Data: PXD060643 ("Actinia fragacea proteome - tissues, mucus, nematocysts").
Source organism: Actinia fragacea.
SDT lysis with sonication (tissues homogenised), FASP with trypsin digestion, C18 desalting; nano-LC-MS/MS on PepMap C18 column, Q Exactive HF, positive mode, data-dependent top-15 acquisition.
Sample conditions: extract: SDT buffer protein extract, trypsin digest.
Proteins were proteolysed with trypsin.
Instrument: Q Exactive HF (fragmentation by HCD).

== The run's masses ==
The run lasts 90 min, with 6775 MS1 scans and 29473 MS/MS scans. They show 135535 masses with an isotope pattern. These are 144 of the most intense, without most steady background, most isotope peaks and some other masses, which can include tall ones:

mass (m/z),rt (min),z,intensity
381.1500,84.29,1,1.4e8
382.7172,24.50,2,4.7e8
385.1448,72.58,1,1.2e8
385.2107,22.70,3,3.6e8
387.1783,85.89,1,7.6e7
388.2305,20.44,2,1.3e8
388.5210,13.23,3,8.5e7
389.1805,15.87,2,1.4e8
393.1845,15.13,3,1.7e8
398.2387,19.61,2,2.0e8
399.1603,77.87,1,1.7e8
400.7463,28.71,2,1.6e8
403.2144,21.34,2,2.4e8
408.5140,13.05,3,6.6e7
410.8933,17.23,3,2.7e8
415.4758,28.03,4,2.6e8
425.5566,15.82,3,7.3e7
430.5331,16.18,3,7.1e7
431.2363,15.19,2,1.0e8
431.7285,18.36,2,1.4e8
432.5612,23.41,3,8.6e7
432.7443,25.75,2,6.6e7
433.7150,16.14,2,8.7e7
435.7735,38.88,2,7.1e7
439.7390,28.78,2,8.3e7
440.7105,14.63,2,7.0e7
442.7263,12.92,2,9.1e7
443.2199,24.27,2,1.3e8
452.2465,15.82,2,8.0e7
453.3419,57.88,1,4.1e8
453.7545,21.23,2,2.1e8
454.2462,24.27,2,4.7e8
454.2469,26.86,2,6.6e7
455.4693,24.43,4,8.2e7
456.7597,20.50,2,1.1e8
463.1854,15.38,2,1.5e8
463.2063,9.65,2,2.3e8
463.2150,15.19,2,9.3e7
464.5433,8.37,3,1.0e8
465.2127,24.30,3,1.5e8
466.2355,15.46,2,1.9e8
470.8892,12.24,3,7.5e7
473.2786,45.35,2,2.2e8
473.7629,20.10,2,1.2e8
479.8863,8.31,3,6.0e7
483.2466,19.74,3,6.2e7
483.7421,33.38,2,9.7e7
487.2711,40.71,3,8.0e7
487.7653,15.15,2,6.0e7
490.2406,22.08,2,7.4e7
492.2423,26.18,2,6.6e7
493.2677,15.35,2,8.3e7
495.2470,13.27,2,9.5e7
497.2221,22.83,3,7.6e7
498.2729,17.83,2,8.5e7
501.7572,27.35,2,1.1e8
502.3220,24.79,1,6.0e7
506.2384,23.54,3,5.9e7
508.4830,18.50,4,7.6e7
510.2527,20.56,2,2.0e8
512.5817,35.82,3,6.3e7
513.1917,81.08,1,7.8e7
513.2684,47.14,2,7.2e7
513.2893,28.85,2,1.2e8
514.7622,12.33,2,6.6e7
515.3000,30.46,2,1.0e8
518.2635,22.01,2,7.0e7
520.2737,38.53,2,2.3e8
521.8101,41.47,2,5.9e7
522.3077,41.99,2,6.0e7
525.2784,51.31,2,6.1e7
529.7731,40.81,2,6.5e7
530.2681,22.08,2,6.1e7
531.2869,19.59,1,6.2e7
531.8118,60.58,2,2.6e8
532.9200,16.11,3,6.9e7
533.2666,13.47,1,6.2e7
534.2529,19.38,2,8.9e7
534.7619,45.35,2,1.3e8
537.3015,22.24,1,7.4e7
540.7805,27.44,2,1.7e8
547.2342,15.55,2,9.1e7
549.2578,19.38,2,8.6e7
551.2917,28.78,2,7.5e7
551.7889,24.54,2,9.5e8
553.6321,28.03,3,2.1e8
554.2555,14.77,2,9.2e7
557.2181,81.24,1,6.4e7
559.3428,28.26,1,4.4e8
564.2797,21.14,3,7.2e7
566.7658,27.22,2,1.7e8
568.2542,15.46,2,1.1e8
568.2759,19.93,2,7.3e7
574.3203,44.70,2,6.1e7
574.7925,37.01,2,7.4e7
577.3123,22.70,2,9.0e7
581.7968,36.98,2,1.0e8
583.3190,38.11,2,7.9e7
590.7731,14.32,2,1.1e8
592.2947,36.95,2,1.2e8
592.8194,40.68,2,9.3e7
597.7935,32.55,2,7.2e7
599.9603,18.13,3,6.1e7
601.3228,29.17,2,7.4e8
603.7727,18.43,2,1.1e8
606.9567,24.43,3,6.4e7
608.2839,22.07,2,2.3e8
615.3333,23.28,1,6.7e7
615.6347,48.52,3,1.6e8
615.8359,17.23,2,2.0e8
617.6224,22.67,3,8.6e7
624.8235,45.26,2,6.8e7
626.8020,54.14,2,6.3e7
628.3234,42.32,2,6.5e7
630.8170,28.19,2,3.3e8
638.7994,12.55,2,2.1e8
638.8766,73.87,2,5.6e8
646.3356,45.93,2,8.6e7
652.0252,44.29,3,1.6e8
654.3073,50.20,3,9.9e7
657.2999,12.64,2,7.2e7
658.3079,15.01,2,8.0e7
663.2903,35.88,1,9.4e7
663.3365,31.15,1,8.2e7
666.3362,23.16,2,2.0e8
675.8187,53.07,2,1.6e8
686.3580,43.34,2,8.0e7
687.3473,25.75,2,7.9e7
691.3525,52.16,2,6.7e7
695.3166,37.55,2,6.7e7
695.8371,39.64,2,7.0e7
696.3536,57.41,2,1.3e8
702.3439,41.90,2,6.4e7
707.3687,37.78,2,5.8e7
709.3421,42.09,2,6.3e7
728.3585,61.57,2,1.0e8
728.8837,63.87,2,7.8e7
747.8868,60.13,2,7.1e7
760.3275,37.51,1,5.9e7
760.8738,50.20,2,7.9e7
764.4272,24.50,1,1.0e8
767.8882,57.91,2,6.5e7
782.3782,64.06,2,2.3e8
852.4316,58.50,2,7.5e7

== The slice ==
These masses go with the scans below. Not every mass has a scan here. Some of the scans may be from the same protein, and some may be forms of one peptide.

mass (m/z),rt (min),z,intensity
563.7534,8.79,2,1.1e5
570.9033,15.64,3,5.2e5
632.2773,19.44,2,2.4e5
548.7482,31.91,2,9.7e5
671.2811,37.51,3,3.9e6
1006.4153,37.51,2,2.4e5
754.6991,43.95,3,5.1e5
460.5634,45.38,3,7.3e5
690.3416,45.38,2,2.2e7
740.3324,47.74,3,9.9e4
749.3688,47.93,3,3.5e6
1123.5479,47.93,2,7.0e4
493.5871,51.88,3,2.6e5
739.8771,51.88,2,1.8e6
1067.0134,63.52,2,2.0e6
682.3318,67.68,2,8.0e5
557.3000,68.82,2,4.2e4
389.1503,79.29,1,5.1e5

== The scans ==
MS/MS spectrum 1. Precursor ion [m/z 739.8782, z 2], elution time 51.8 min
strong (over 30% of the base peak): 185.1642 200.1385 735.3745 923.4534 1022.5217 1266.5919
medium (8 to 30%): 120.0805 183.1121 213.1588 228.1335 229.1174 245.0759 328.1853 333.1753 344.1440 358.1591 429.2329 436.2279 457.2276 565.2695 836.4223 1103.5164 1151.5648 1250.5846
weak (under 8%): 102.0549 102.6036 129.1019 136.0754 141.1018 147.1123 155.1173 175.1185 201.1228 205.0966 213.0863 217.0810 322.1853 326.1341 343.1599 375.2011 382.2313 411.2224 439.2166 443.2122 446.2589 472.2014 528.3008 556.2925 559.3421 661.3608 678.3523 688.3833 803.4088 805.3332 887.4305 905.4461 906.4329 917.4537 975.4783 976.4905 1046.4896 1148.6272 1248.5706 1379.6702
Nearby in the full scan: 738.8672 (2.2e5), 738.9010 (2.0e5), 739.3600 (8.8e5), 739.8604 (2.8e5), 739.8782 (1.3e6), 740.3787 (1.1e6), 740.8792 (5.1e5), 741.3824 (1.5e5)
Candidates, best first: {"VLDEVSTGIENFR": "99%"}
Interpreted peaks:
- 102.0549: E immonium
- 120.0805: F immonium
- 175.1185: y1
- 185.1642: a2
- 201.1228: internal LD-CO
- 213.1588: b2
- 217.0810: internal DE-CO
- 229.1174: internal LD
- 245.0759: internal DE
- 322.1853: y2
- 326.1341: internal DEV-H2O
- 328.1853: b3
- 344.1440: internal DEV
- 358.1591: internal LDE
- 429.2329: a4
- 436.2279: y3
- 439.2166: b4-H2O
- 457.2276: b4
- 528.3008: a5
- 556.2925: b5
- 565.2695: y4
- 678.3523: y5
- 735.3745: y6
- 836.4223: y7
- 905.4461: y8-H2O
- 906.4329: y8-NH3
- 923.4534: y8
- 1022.5217: y9
- 1151.5648: y10
- 1248.5706: y11-H2O
- 1266.5919: y11
- 1379.6702: y12

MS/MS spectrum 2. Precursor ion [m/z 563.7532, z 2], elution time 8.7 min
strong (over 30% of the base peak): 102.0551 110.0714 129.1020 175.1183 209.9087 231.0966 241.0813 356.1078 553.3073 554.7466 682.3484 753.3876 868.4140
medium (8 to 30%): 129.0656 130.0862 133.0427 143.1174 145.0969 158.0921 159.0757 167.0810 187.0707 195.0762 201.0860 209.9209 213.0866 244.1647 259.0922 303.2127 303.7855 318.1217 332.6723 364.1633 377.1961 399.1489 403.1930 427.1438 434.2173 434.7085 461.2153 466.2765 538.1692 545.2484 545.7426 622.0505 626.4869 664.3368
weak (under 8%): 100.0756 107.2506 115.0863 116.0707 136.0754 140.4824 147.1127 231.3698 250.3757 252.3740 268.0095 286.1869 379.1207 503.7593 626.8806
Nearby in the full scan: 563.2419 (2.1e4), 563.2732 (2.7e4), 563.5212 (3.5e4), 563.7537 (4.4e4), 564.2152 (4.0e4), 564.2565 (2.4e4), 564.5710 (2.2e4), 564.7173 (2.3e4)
Candidates, best first: {"EEDAESYKR": "99%"}
Interpreted peaks:
- 102.0551: a1
- 136.0754: Y immonium
- 158.0921: y1-NH3
- 159.0757: internal DA-CO
- 175.1183: y1
- 187.0707: internal DA
- 201.0860: internal AE
- 231.0966: a2
- 241.0813: b2-H2O
- 259.0922: b2
- 286.1869: y2-NH3
- 303.2127: y2
- 332.6723: y5-H2O(2+)
- 356.1078: b3-H2O
- 377.1961: y6(2+)
- 427.1438: b4-H2O
- 434.7085: y7(2+)
- 466.2765: y3
- 553.3073: y4
- 554.7466: parent-H2O(2+)
- 664.3368: y5-H2O
- 682.3484: y5
- 753.3876: y6
- 868.4140: y7

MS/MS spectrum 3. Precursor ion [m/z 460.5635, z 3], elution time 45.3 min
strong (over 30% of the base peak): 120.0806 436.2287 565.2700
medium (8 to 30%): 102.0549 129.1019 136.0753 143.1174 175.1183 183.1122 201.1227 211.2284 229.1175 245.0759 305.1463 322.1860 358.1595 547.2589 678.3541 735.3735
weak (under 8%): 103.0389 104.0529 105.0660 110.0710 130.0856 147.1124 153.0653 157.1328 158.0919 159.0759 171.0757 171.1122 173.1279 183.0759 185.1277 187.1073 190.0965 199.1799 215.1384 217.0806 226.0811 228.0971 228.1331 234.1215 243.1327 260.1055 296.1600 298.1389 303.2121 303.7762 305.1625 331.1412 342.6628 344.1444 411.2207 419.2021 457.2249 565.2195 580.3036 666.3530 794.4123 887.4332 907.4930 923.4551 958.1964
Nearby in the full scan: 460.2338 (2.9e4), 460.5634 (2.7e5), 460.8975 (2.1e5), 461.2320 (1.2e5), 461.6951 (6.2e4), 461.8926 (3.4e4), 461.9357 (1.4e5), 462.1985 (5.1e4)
Relative to scan 1, this peptide measures about 99.07 Da lighter. The peaks in common include that scan's y1, y2, y3, y4, y5, y6 and y8. Shifted by that mass: scan 1's b3 to 229.1175 (b2 here), b4 to 358.1595 (b3 here), b5 to 457.2249 (b4 here).
Candidates, best first: {"LDEVSTGIENFR": "99%"}
Interpreted peaks:
- 102.0549: E immonium
- 120.0806: F immonium
- 143.1174: internal GI-CO
- 158.0919: y1-NH3
- 159.0759: internal TG
- 171.1122: internal GI
- 175.1183: y1
- 187.1073: internal VS
- 201.1227: a2
- 215.1384: internal IE-CO
- 217.0806: internal DE-CO
- 229.1175: b2
- 243.1327: internal IE
- 245.0759: internal DE
- 305.1625: y2-NH3
- 322.1860: y2
- 344.1444: internal DEV
- 358.1595: b3
- 419.2021: y3-NH3
- 436.2287: y3
- 457.2249: b4
- 547.2589: y4-H2O
- 565.2700: y4
- 678.3541: y5
- 735.3735: y6
- 923.4551: y8

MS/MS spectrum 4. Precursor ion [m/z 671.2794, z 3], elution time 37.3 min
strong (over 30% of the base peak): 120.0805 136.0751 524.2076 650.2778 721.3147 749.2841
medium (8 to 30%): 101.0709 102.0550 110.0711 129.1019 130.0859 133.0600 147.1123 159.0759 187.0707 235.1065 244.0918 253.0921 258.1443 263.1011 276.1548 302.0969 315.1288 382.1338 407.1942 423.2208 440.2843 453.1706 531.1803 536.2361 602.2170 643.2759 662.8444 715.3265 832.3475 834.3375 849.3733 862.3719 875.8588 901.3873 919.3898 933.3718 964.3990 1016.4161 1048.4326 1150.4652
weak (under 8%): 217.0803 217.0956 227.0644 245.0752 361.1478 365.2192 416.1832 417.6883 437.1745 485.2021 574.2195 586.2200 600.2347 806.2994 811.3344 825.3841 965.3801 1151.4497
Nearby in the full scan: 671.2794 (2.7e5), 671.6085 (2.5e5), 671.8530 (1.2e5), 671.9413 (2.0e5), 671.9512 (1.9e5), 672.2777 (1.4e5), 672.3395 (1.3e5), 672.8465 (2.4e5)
Candidates, best first: {"YDHDAFLGEDQANEMEK": "99%"}
Interpreted peaks:
- 101.0709: Q immonium
- 102.0550: E immonium
- 110.0711: H immonium
- 120.0805: F immonium
- 129.1019: y1-H2O
- 130.0859: y1-NH3
- 136.0751: Y immonium
- 147.1123: y1
- 159.0759: internal DA-CO
- 187.0707: internal DA
- 217.0803: internal ED-CO
- 227.0644: internal ED-H2O
- 244.0918: internal DQ
- 245.0752: internal ED
- 253.0921: internal DH
- 258.1443: y2-H2O
- 276.1548: y2
- 302.0969: internal GED
- 315.1288: internal DQA
- 407.1942: y3
- 416.1832: y7-H2O(2+)
- 531.1803: b4
- 536.2361: y4
- 574.2195: a5
- 602.2170: b5
- 650.2778: y5
- 721.3147: y6
- 749.2841: b6
- 832.3475: y7-NH3
- 849.3733: y7
- 862.3719: b7
- 901.3873: b8-H2O
- 919.3898: b8
- 933.3718: b16(2+)
- 964.3990: y8
- 1048.4326: b9
- 1150.4652: y10

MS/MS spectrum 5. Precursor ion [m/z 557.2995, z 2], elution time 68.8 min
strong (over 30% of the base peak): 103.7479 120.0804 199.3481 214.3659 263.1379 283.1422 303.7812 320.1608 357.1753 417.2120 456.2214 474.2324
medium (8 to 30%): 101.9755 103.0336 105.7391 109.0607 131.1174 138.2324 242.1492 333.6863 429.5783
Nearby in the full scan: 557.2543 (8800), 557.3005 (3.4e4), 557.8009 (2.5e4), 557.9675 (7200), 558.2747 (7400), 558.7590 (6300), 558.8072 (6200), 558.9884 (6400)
Candidates, best first: {"LQDVLAGPGPF": "99%"}
Interpreted peaks:
- 120.0804: F immonium
- 242.1492: b2
- 263.1379: y2
- 320.1608: y3
- 357.1753: b3
- 417.2120: y4
- 474.2324: y5

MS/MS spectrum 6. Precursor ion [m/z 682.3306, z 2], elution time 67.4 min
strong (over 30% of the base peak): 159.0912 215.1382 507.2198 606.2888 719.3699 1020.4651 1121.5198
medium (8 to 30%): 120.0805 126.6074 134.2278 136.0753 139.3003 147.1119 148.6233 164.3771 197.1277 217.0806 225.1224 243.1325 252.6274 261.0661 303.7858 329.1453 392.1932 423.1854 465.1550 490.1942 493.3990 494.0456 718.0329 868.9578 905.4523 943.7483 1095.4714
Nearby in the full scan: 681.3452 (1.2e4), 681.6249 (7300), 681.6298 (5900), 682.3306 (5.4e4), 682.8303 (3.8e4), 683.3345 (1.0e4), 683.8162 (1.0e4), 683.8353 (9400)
Candidates, best first: {"ELTDWIVDNMK": "99%"}
Interpreted peaks:
- 147.1119: y1
- 159.0912: W immonium
- 215.1382: a2
- 217.0806: internal TD
- 225.1224: b2-H2O
- 243.1325: b2
- 329.1453: internal VDN
- 392.1932: y3
- 490.1942: y4-NH3
- 507.2198: y4
- 606.2888: y5
- 719.3699: y6
- 905.4523: y7
- 1121.5198: y9

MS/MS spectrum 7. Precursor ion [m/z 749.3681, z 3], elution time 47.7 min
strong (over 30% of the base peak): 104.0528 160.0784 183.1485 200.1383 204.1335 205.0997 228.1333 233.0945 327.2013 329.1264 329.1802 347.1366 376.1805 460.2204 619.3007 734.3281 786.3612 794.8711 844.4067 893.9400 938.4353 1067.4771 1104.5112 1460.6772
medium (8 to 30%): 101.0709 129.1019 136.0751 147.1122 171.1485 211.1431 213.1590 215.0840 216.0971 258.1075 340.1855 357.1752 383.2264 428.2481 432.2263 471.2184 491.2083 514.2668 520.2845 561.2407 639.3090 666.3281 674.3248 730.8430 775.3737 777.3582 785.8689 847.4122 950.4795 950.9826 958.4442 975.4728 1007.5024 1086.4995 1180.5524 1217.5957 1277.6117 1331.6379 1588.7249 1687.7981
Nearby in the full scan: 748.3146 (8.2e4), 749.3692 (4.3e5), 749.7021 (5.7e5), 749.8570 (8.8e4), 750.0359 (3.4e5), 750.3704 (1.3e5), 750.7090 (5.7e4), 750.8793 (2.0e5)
Candidates, best first: {"MTNLVVQENIEQLDKDGDGK": "99%"}
Interpreted peaks:
- 101.0709: Q immonium
- 104.0528: M immonium
- 129.1019: y1-H2O
- 147.1122: y1
- 200.1383: internal NL-CO
- 204.1335: y2
- 205.0997: a2
- 213.1590: internal LV
- 215.0840: b2-H2O
- 216.0971: internal TN
- 228.1333: internal NL
- 233.0945: b2
- 258.1075: internal QE
- 327.2013: internal NLV
- 329.1264: b3-H2O
- 329.1802: internal TNL
- 347.1366: b3
- 357.1752: internal VQE
- 376.1805: y4
- 428.2481: internal TNLV
- 432.2263: a4
- 460.2204: b4
- 471.2184: internal VQEN
- 491.2083: y5
- 619.3007: y6
- 666.3281: y12(2+)
- 730.8430: y13(2+)
- 734.3281: y7
- 785.8689: y14-H2O(2+)
- 786.3612: y14-NH3(2+)
- 794.8711: y14(2+)
- 844.4067: y15(2+)
- 847.4122: y8
- 893.9400: y16(2+)
- 950.4795: y17(2+)
- 950.9826: y17(2+) 13C
- 958.4442: y9-NH3
- 975.4728: y9
- 1007.5024: y18(2+)
- 1086.4995: y10-H2O
- 1104.5112: y10
- 1217.5957: y11
- 1331.6379: y12
- 1460.6772: y13
- 1588.7249: y14
- 1687.7981: y15

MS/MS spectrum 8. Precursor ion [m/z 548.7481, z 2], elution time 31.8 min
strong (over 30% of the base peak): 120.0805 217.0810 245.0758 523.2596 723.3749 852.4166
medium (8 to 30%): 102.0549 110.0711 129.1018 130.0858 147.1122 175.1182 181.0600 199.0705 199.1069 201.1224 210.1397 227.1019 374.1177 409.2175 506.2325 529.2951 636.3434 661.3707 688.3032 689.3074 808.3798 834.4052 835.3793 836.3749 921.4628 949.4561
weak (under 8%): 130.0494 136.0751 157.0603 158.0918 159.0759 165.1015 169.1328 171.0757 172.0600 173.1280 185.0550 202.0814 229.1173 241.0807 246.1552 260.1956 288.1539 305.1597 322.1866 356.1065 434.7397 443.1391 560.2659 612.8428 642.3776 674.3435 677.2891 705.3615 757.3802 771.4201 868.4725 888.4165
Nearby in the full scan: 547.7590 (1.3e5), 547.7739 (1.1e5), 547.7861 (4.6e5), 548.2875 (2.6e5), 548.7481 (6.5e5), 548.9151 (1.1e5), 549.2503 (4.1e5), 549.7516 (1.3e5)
Candidates, best first: {"DEESLNSFR": "99%"}
Interpreted peaks:
- 102.0549: E immonium
- 120.0805: F immonium
- 158.0918: y1-NH3
- 173.1280: internal SL-CO
- 175.1182: y1
- 201.1224: internal SL
- 202.0814: internal NS
- 217.0810: a2
- 245.0758: b2
- 305.1597: y2-NH3
- 322.1866: y2
- 356.1065: b3-H2O
- 374.1177: b3
- 409.2175: y3
- 443.1391: b4-H2O
- 506.2325: y4-NH3
- 523.2596: y4
- 636.3434: y5
- 705.3615: y6-H2O
- 723.3749: y6
- 834.4052: y7-H2O
- 852.4166: y7

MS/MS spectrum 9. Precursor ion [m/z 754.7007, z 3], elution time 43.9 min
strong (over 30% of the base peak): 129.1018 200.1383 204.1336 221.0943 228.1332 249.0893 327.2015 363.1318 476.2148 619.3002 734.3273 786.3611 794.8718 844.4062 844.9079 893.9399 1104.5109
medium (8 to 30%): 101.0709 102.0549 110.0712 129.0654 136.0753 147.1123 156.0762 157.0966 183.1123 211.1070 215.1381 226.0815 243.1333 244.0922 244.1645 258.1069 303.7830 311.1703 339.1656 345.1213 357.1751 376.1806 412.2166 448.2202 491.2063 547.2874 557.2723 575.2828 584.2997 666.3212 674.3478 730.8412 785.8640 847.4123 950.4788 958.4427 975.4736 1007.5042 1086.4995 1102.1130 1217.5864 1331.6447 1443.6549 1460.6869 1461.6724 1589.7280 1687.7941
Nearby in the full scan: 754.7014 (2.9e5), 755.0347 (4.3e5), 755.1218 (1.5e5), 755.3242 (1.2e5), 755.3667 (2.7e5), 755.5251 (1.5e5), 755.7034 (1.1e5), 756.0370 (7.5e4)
Compared with scan 7, the neutral mass is about 16.00 Da heavier. Shared peaks include that scan's y13, y13(2+), y14(2+), y15, y15(2+), y16(2+), y17(2+) and y18(2+). Shifted by that mass: that scan's b2 to 249.0893, b3 to 363.1318, b4 to 476.2148.
Candidates, best first: {"M[+15.9949]TNLVVQENIEQLDKDGDGK": "99%"}
Interpreted peaks:
- 101.0709: Q immonium
- 102.0549: E immonium
- 129.1018: y1-H2O
- 147.1123: y1
- 200.1383: internal NL-CO
- 204.1336: y2
- 215.1381: internal IE-CO
- 221.0943: a2
- 226.0815: internal EN-H2O
- 228.1332: internal NL
- 243.1333: internal IE
- 244.0922: internal EN
- 249.0893: b2
- 258.1069: internal QE
- 327.2015: internal NLV
- 339.1656: internal VQE-H2O
- 345.1213: b3-H2O
- 357.1751: internal VQE
- 363.1318: b3
- 376.1806: y4
- 412.2166: b4-CH4SO
- 448.2202: a4
- 476.2148: b4
- 491.2063: y5
- 547.2874: a5
- 557.2723: b5-H2O
- 575.2828: b5
- 619.3002: y6
- 666.3212: y12(2+)
- 674.3478: b6
- 730.8412: y13(2+)
- 734.3273: y7
- 785.8640: y14-H2O(2+)
- 786.3611: y14-NH3(2+)
- 794.8718: y14(2+)
- 844.4062: y15(2+)
- 844.9079: y15(2+) 13C
- 847.4123: y8
- 893.9399: y16(2+)
- 950.4788: y17(2+)
- 958.4427: y9-NH3
- 975.4736: y9
- 1007.5042: y18(2+)
- 1086.4995: y10-H2O
- 1104.5109: y10
- 1217.5864: y11
- 1331.6447: y12
- 1443.6549: y13-NH3
- 1460.6869: y13
- 1687.7941: y15

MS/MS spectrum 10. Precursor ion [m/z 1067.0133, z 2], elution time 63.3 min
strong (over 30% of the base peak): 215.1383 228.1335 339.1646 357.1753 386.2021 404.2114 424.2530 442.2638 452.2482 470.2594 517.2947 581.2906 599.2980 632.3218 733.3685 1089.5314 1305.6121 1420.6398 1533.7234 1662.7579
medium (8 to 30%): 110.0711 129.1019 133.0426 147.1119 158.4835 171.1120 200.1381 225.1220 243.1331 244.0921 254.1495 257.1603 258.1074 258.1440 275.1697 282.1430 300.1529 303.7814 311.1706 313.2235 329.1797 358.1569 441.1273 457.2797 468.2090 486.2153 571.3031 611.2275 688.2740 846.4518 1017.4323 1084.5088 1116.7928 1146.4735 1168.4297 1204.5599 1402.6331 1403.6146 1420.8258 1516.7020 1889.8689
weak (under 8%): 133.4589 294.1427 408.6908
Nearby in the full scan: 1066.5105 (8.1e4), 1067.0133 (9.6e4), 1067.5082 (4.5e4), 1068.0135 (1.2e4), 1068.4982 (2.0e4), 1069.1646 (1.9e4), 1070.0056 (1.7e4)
Candidates, best first: {"ELGGLELDTDDQLTN[+0.9840]IEQK selected as M+1": "90%"}
Interpreted peaks:
- 129.1019: y1-H2O
- 147.1119: y1
- 171.1120: internal LG
- 215.1383: a2
- 225.1220: b2-H2O
- 228.1335: internal LGG
- 243.1331: b2
- 244.0921: internal DQ
- 257.1603: y2-H2O
- 258.1074: internal EQ
- 258.1440: y2-NH3
- 275.1697: y2
- 282.1430: b3-H2O
- 300.1529: b3
- 329.1797: a4
- 339.1646: b4-H2O
- 357.1753: b4
- 358.1569: internal ELD
- 386.2021: y3-H2O
- 404.2114: y3
- 442.2638: a5
- 452.2482: b5-H2O
- 470.2594: b5
- 486.2153: internal N[+0.9840]IEQ
- 517.2947: y4
- 571.3031: a6
- 581.2906: b6-H2O
- 599.2980: b6
- 632.3218: y5
- 733.3685: y6
- 846.4518: y7
- 1089.5314: y9
- 1204.5599: y10
- 1305.6121: y11
- 1402.6331: y12-H2O
- 1403.6146: y12-NH3
- 1420.6398: y12
- 1516.7020: y13-NH3
- 1533.7234: y13
- 1662.7579: y14
- 1889.8689: y17

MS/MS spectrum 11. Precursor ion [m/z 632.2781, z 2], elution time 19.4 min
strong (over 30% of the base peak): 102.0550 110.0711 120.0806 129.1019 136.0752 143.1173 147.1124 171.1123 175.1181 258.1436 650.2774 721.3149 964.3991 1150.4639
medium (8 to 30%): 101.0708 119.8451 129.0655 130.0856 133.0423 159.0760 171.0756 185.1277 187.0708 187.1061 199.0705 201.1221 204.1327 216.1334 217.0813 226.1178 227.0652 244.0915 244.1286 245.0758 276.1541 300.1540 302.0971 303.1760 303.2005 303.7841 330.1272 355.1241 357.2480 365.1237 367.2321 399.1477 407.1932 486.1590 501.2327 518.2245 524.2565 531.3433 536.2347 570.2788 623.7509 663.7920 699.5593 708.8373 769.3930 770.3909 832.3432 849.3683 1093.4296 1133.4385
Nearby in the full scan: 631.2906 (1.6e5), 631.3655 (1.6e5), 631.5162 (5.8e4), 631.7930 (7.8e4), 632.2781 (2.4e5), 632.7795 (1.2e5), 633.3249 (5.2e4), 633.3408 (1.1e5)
Compared with scan 4, this peptide measures about 748.27 Da lighter. Shared peaks include that scan's y2, y3, y4, y5, y6, y7, y8 and y10. Moved by the same mass: that scan's b8 to 171.1123 (b2 here), b9 to 300.1540 (b3 here).
Candidates, best first: {"LGEDQANEMEK": "99%"}
Interpreted peaks:
- 101.0708: Q immonium
- 102.0550: E immonium
- 129.1019: y1-H2O
- 130.0856: y1-NH3
- 143.1173: a2
- 147.1124: y1
- 159.0760: internal GE-CO
- 171.1123: b2
- 187.0708: internal GE
- 217.0813: internal ED-CO
- 227.0652: internal ED-H2O
- 244.0915: internal DQ
- 245.0758: internal ED
- 258.1436: y2-H2O
- 276.1541: y2
- 300.1540: b3
- 302.0971: internal GED
- 407.1932: y3
- 518.2245: y4-H2O
- 536.2347: y4
- 650.2774: y5
- 721.3149: y6
- 832.3432: y7-NH3
- 849.3683: y7
- 964.3991: y8
- 1133.4385: y10-NH3
- 1150.4639: y10

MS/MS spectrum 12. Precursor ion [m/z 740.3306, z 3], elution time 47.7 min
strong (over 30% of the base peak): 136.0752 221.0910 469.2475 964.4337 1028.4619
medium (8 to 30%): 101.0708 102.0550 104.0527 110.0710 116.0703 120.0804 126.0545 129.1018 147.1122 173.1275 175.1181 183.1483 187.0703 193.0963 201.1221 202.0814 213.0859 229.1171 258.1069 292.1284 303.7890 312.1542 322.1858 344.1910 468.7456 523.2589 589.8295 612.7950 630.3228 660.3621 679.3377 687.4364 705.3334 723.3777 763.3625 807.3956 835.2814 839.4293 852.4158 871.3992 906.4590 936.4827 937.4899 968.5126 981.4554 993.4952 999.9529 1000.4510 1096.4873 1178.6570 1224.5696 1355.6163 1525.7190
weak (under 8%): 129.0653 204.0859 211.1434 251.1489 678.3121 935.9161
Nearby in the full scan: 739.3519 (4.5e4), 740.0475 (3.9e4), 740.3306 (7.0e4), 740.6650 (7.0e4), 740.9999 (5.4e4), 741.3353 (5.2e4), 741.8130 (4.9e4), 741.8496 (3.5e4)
Against scan 8, this peptide measures about 1122.49 Da heavier. Shared peaks include scan 8's y1, y2, y4, y6 and y7.
Candidates, best first: {"YGAGESEGIMKDEESLNSFR": "99%"}
Interpreted peaks:
- 101.0708: internal GA-CO
- 102.0550: E immonium
- 104.0527: M immonium
- 120.0804: F immonium
- 129.0653: internal GA
- 136.0752: Y immonium
- 173.1275: internal SL-CO
- 175.1181: y1
- 187.0703: internal GE
- 193.0963: a2
- 201.1221: internal SL
- 202.0814: internal NS
- 221.0910: b2
- 258.1069: internal AGE
- 292.1284: b3
- 322.1858: y2
- 523.2589: y4
- 612.7950: y10(2+)
- 678.3121: y11(2+)
- 723.3777: y6
- 763.3625: y13(2+)
- 852.4158: y7
- 871.3992: y15(2+)
- 935.9161: y16(2+)
- 964.4337: y17(2+)
- 981.4554: y8
- 999.9529: y18(2+)
- 1000.4510: y18(2+) 13C
- 1028.4619: y19(2+)
- 1096.4873: y9
- 1224.5696: y10
- 1355.6163: y11
- 1525.7190: y13

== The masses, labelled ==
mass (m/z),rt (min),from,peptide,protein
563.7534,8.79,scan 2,EEDAESYKR,Tropomyosin-2-like (A0A6P8H2K8)
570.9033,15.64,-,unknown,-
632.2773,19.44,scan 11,LGEDQANEMEK,Reticulocalbin-3 (A0A6P8HTJ0)
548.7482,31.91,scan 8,DEESLNSFR,Reticulocalbin-3 (A0A6P8HTJ0)
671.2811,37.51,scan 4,YDHDAFLGEDQANEMEK,Reticulocalbin-3 (A0A6P8HTJ0)
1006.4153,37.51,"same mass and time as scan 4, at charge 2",YDHDAFLGEDQANEMEK,Reticulocalbin-3 (A0A6P8HTJ0)
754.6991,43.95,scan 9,M[+15.9949]TNLVVQENIEQLDKDGDGK,Reticulocalbin-3 (A0A6P8HTJ0)
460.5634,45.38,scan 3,LDEVSTGIENFR,Tropomyosin-2-like (A0A6P8H2K8)
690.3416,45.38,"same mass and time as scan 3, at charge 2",LDEVSTGIENFR,Tropomyosin-2-like (A0A6P8H2K8)
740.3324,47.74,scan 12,YGAGESEGIMKDEESLNSFR,Reticulocalbin-3 (A0A6P8HTJ0)
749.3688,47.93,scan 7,MTNLVVQENIEQLDKDGDGK,Reticulocalbin-3 (A0A6P8HTJ0)
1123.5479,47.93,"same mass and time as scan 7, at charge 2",MTNLVVQENIEQLDKDGDGK,Reticulocalbin-3 (A0A6P8HTJ0)
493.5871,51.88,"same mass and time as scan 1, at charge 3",VLDEVSTGIENFR,Tropomyosin-2-like (A0A6P8H2K8)
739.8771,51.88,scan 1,VLDEVSTGIENFR,Tropomyosin-2-like (A0A6P8H2K8)
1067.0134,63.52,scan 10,ELGGLELDTDDQLTN[+0.9840]IEQK selected as M+1,Tropomyosin-2-like (A0A6P8H2K8)
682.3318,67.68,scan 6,ELTDWIVDNMK,Reticulocalbin-3 (A0A6P8HTJ0)
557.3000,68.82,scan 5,LQDVLAGPGPF,LOW QUALITY PROTEIN: transforming growth factor-beta-induced protein ig-h3-like (A0A6P8JA81)
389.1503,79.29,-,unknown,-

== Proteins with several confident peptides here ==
- Scans 1, 2, 3 and 10: 4 peptides of Tropomyosin-2-like (LOC116287308, A0A6P8H2K8, Actinia tenebrosa). These scans cover residues 45-53, 92-110 and 215-227 of its 248 residues.
- Scans 4, 6, 7, 8, 9, 11 and 12: 6 peptides of Reticulocalbin-3 (LOC116295890, A0A6P8HTJ0, Actinia tenebrosa). These scans cover residues 51-67, 96-106, 191-210 and 217-236 of its 318 residues.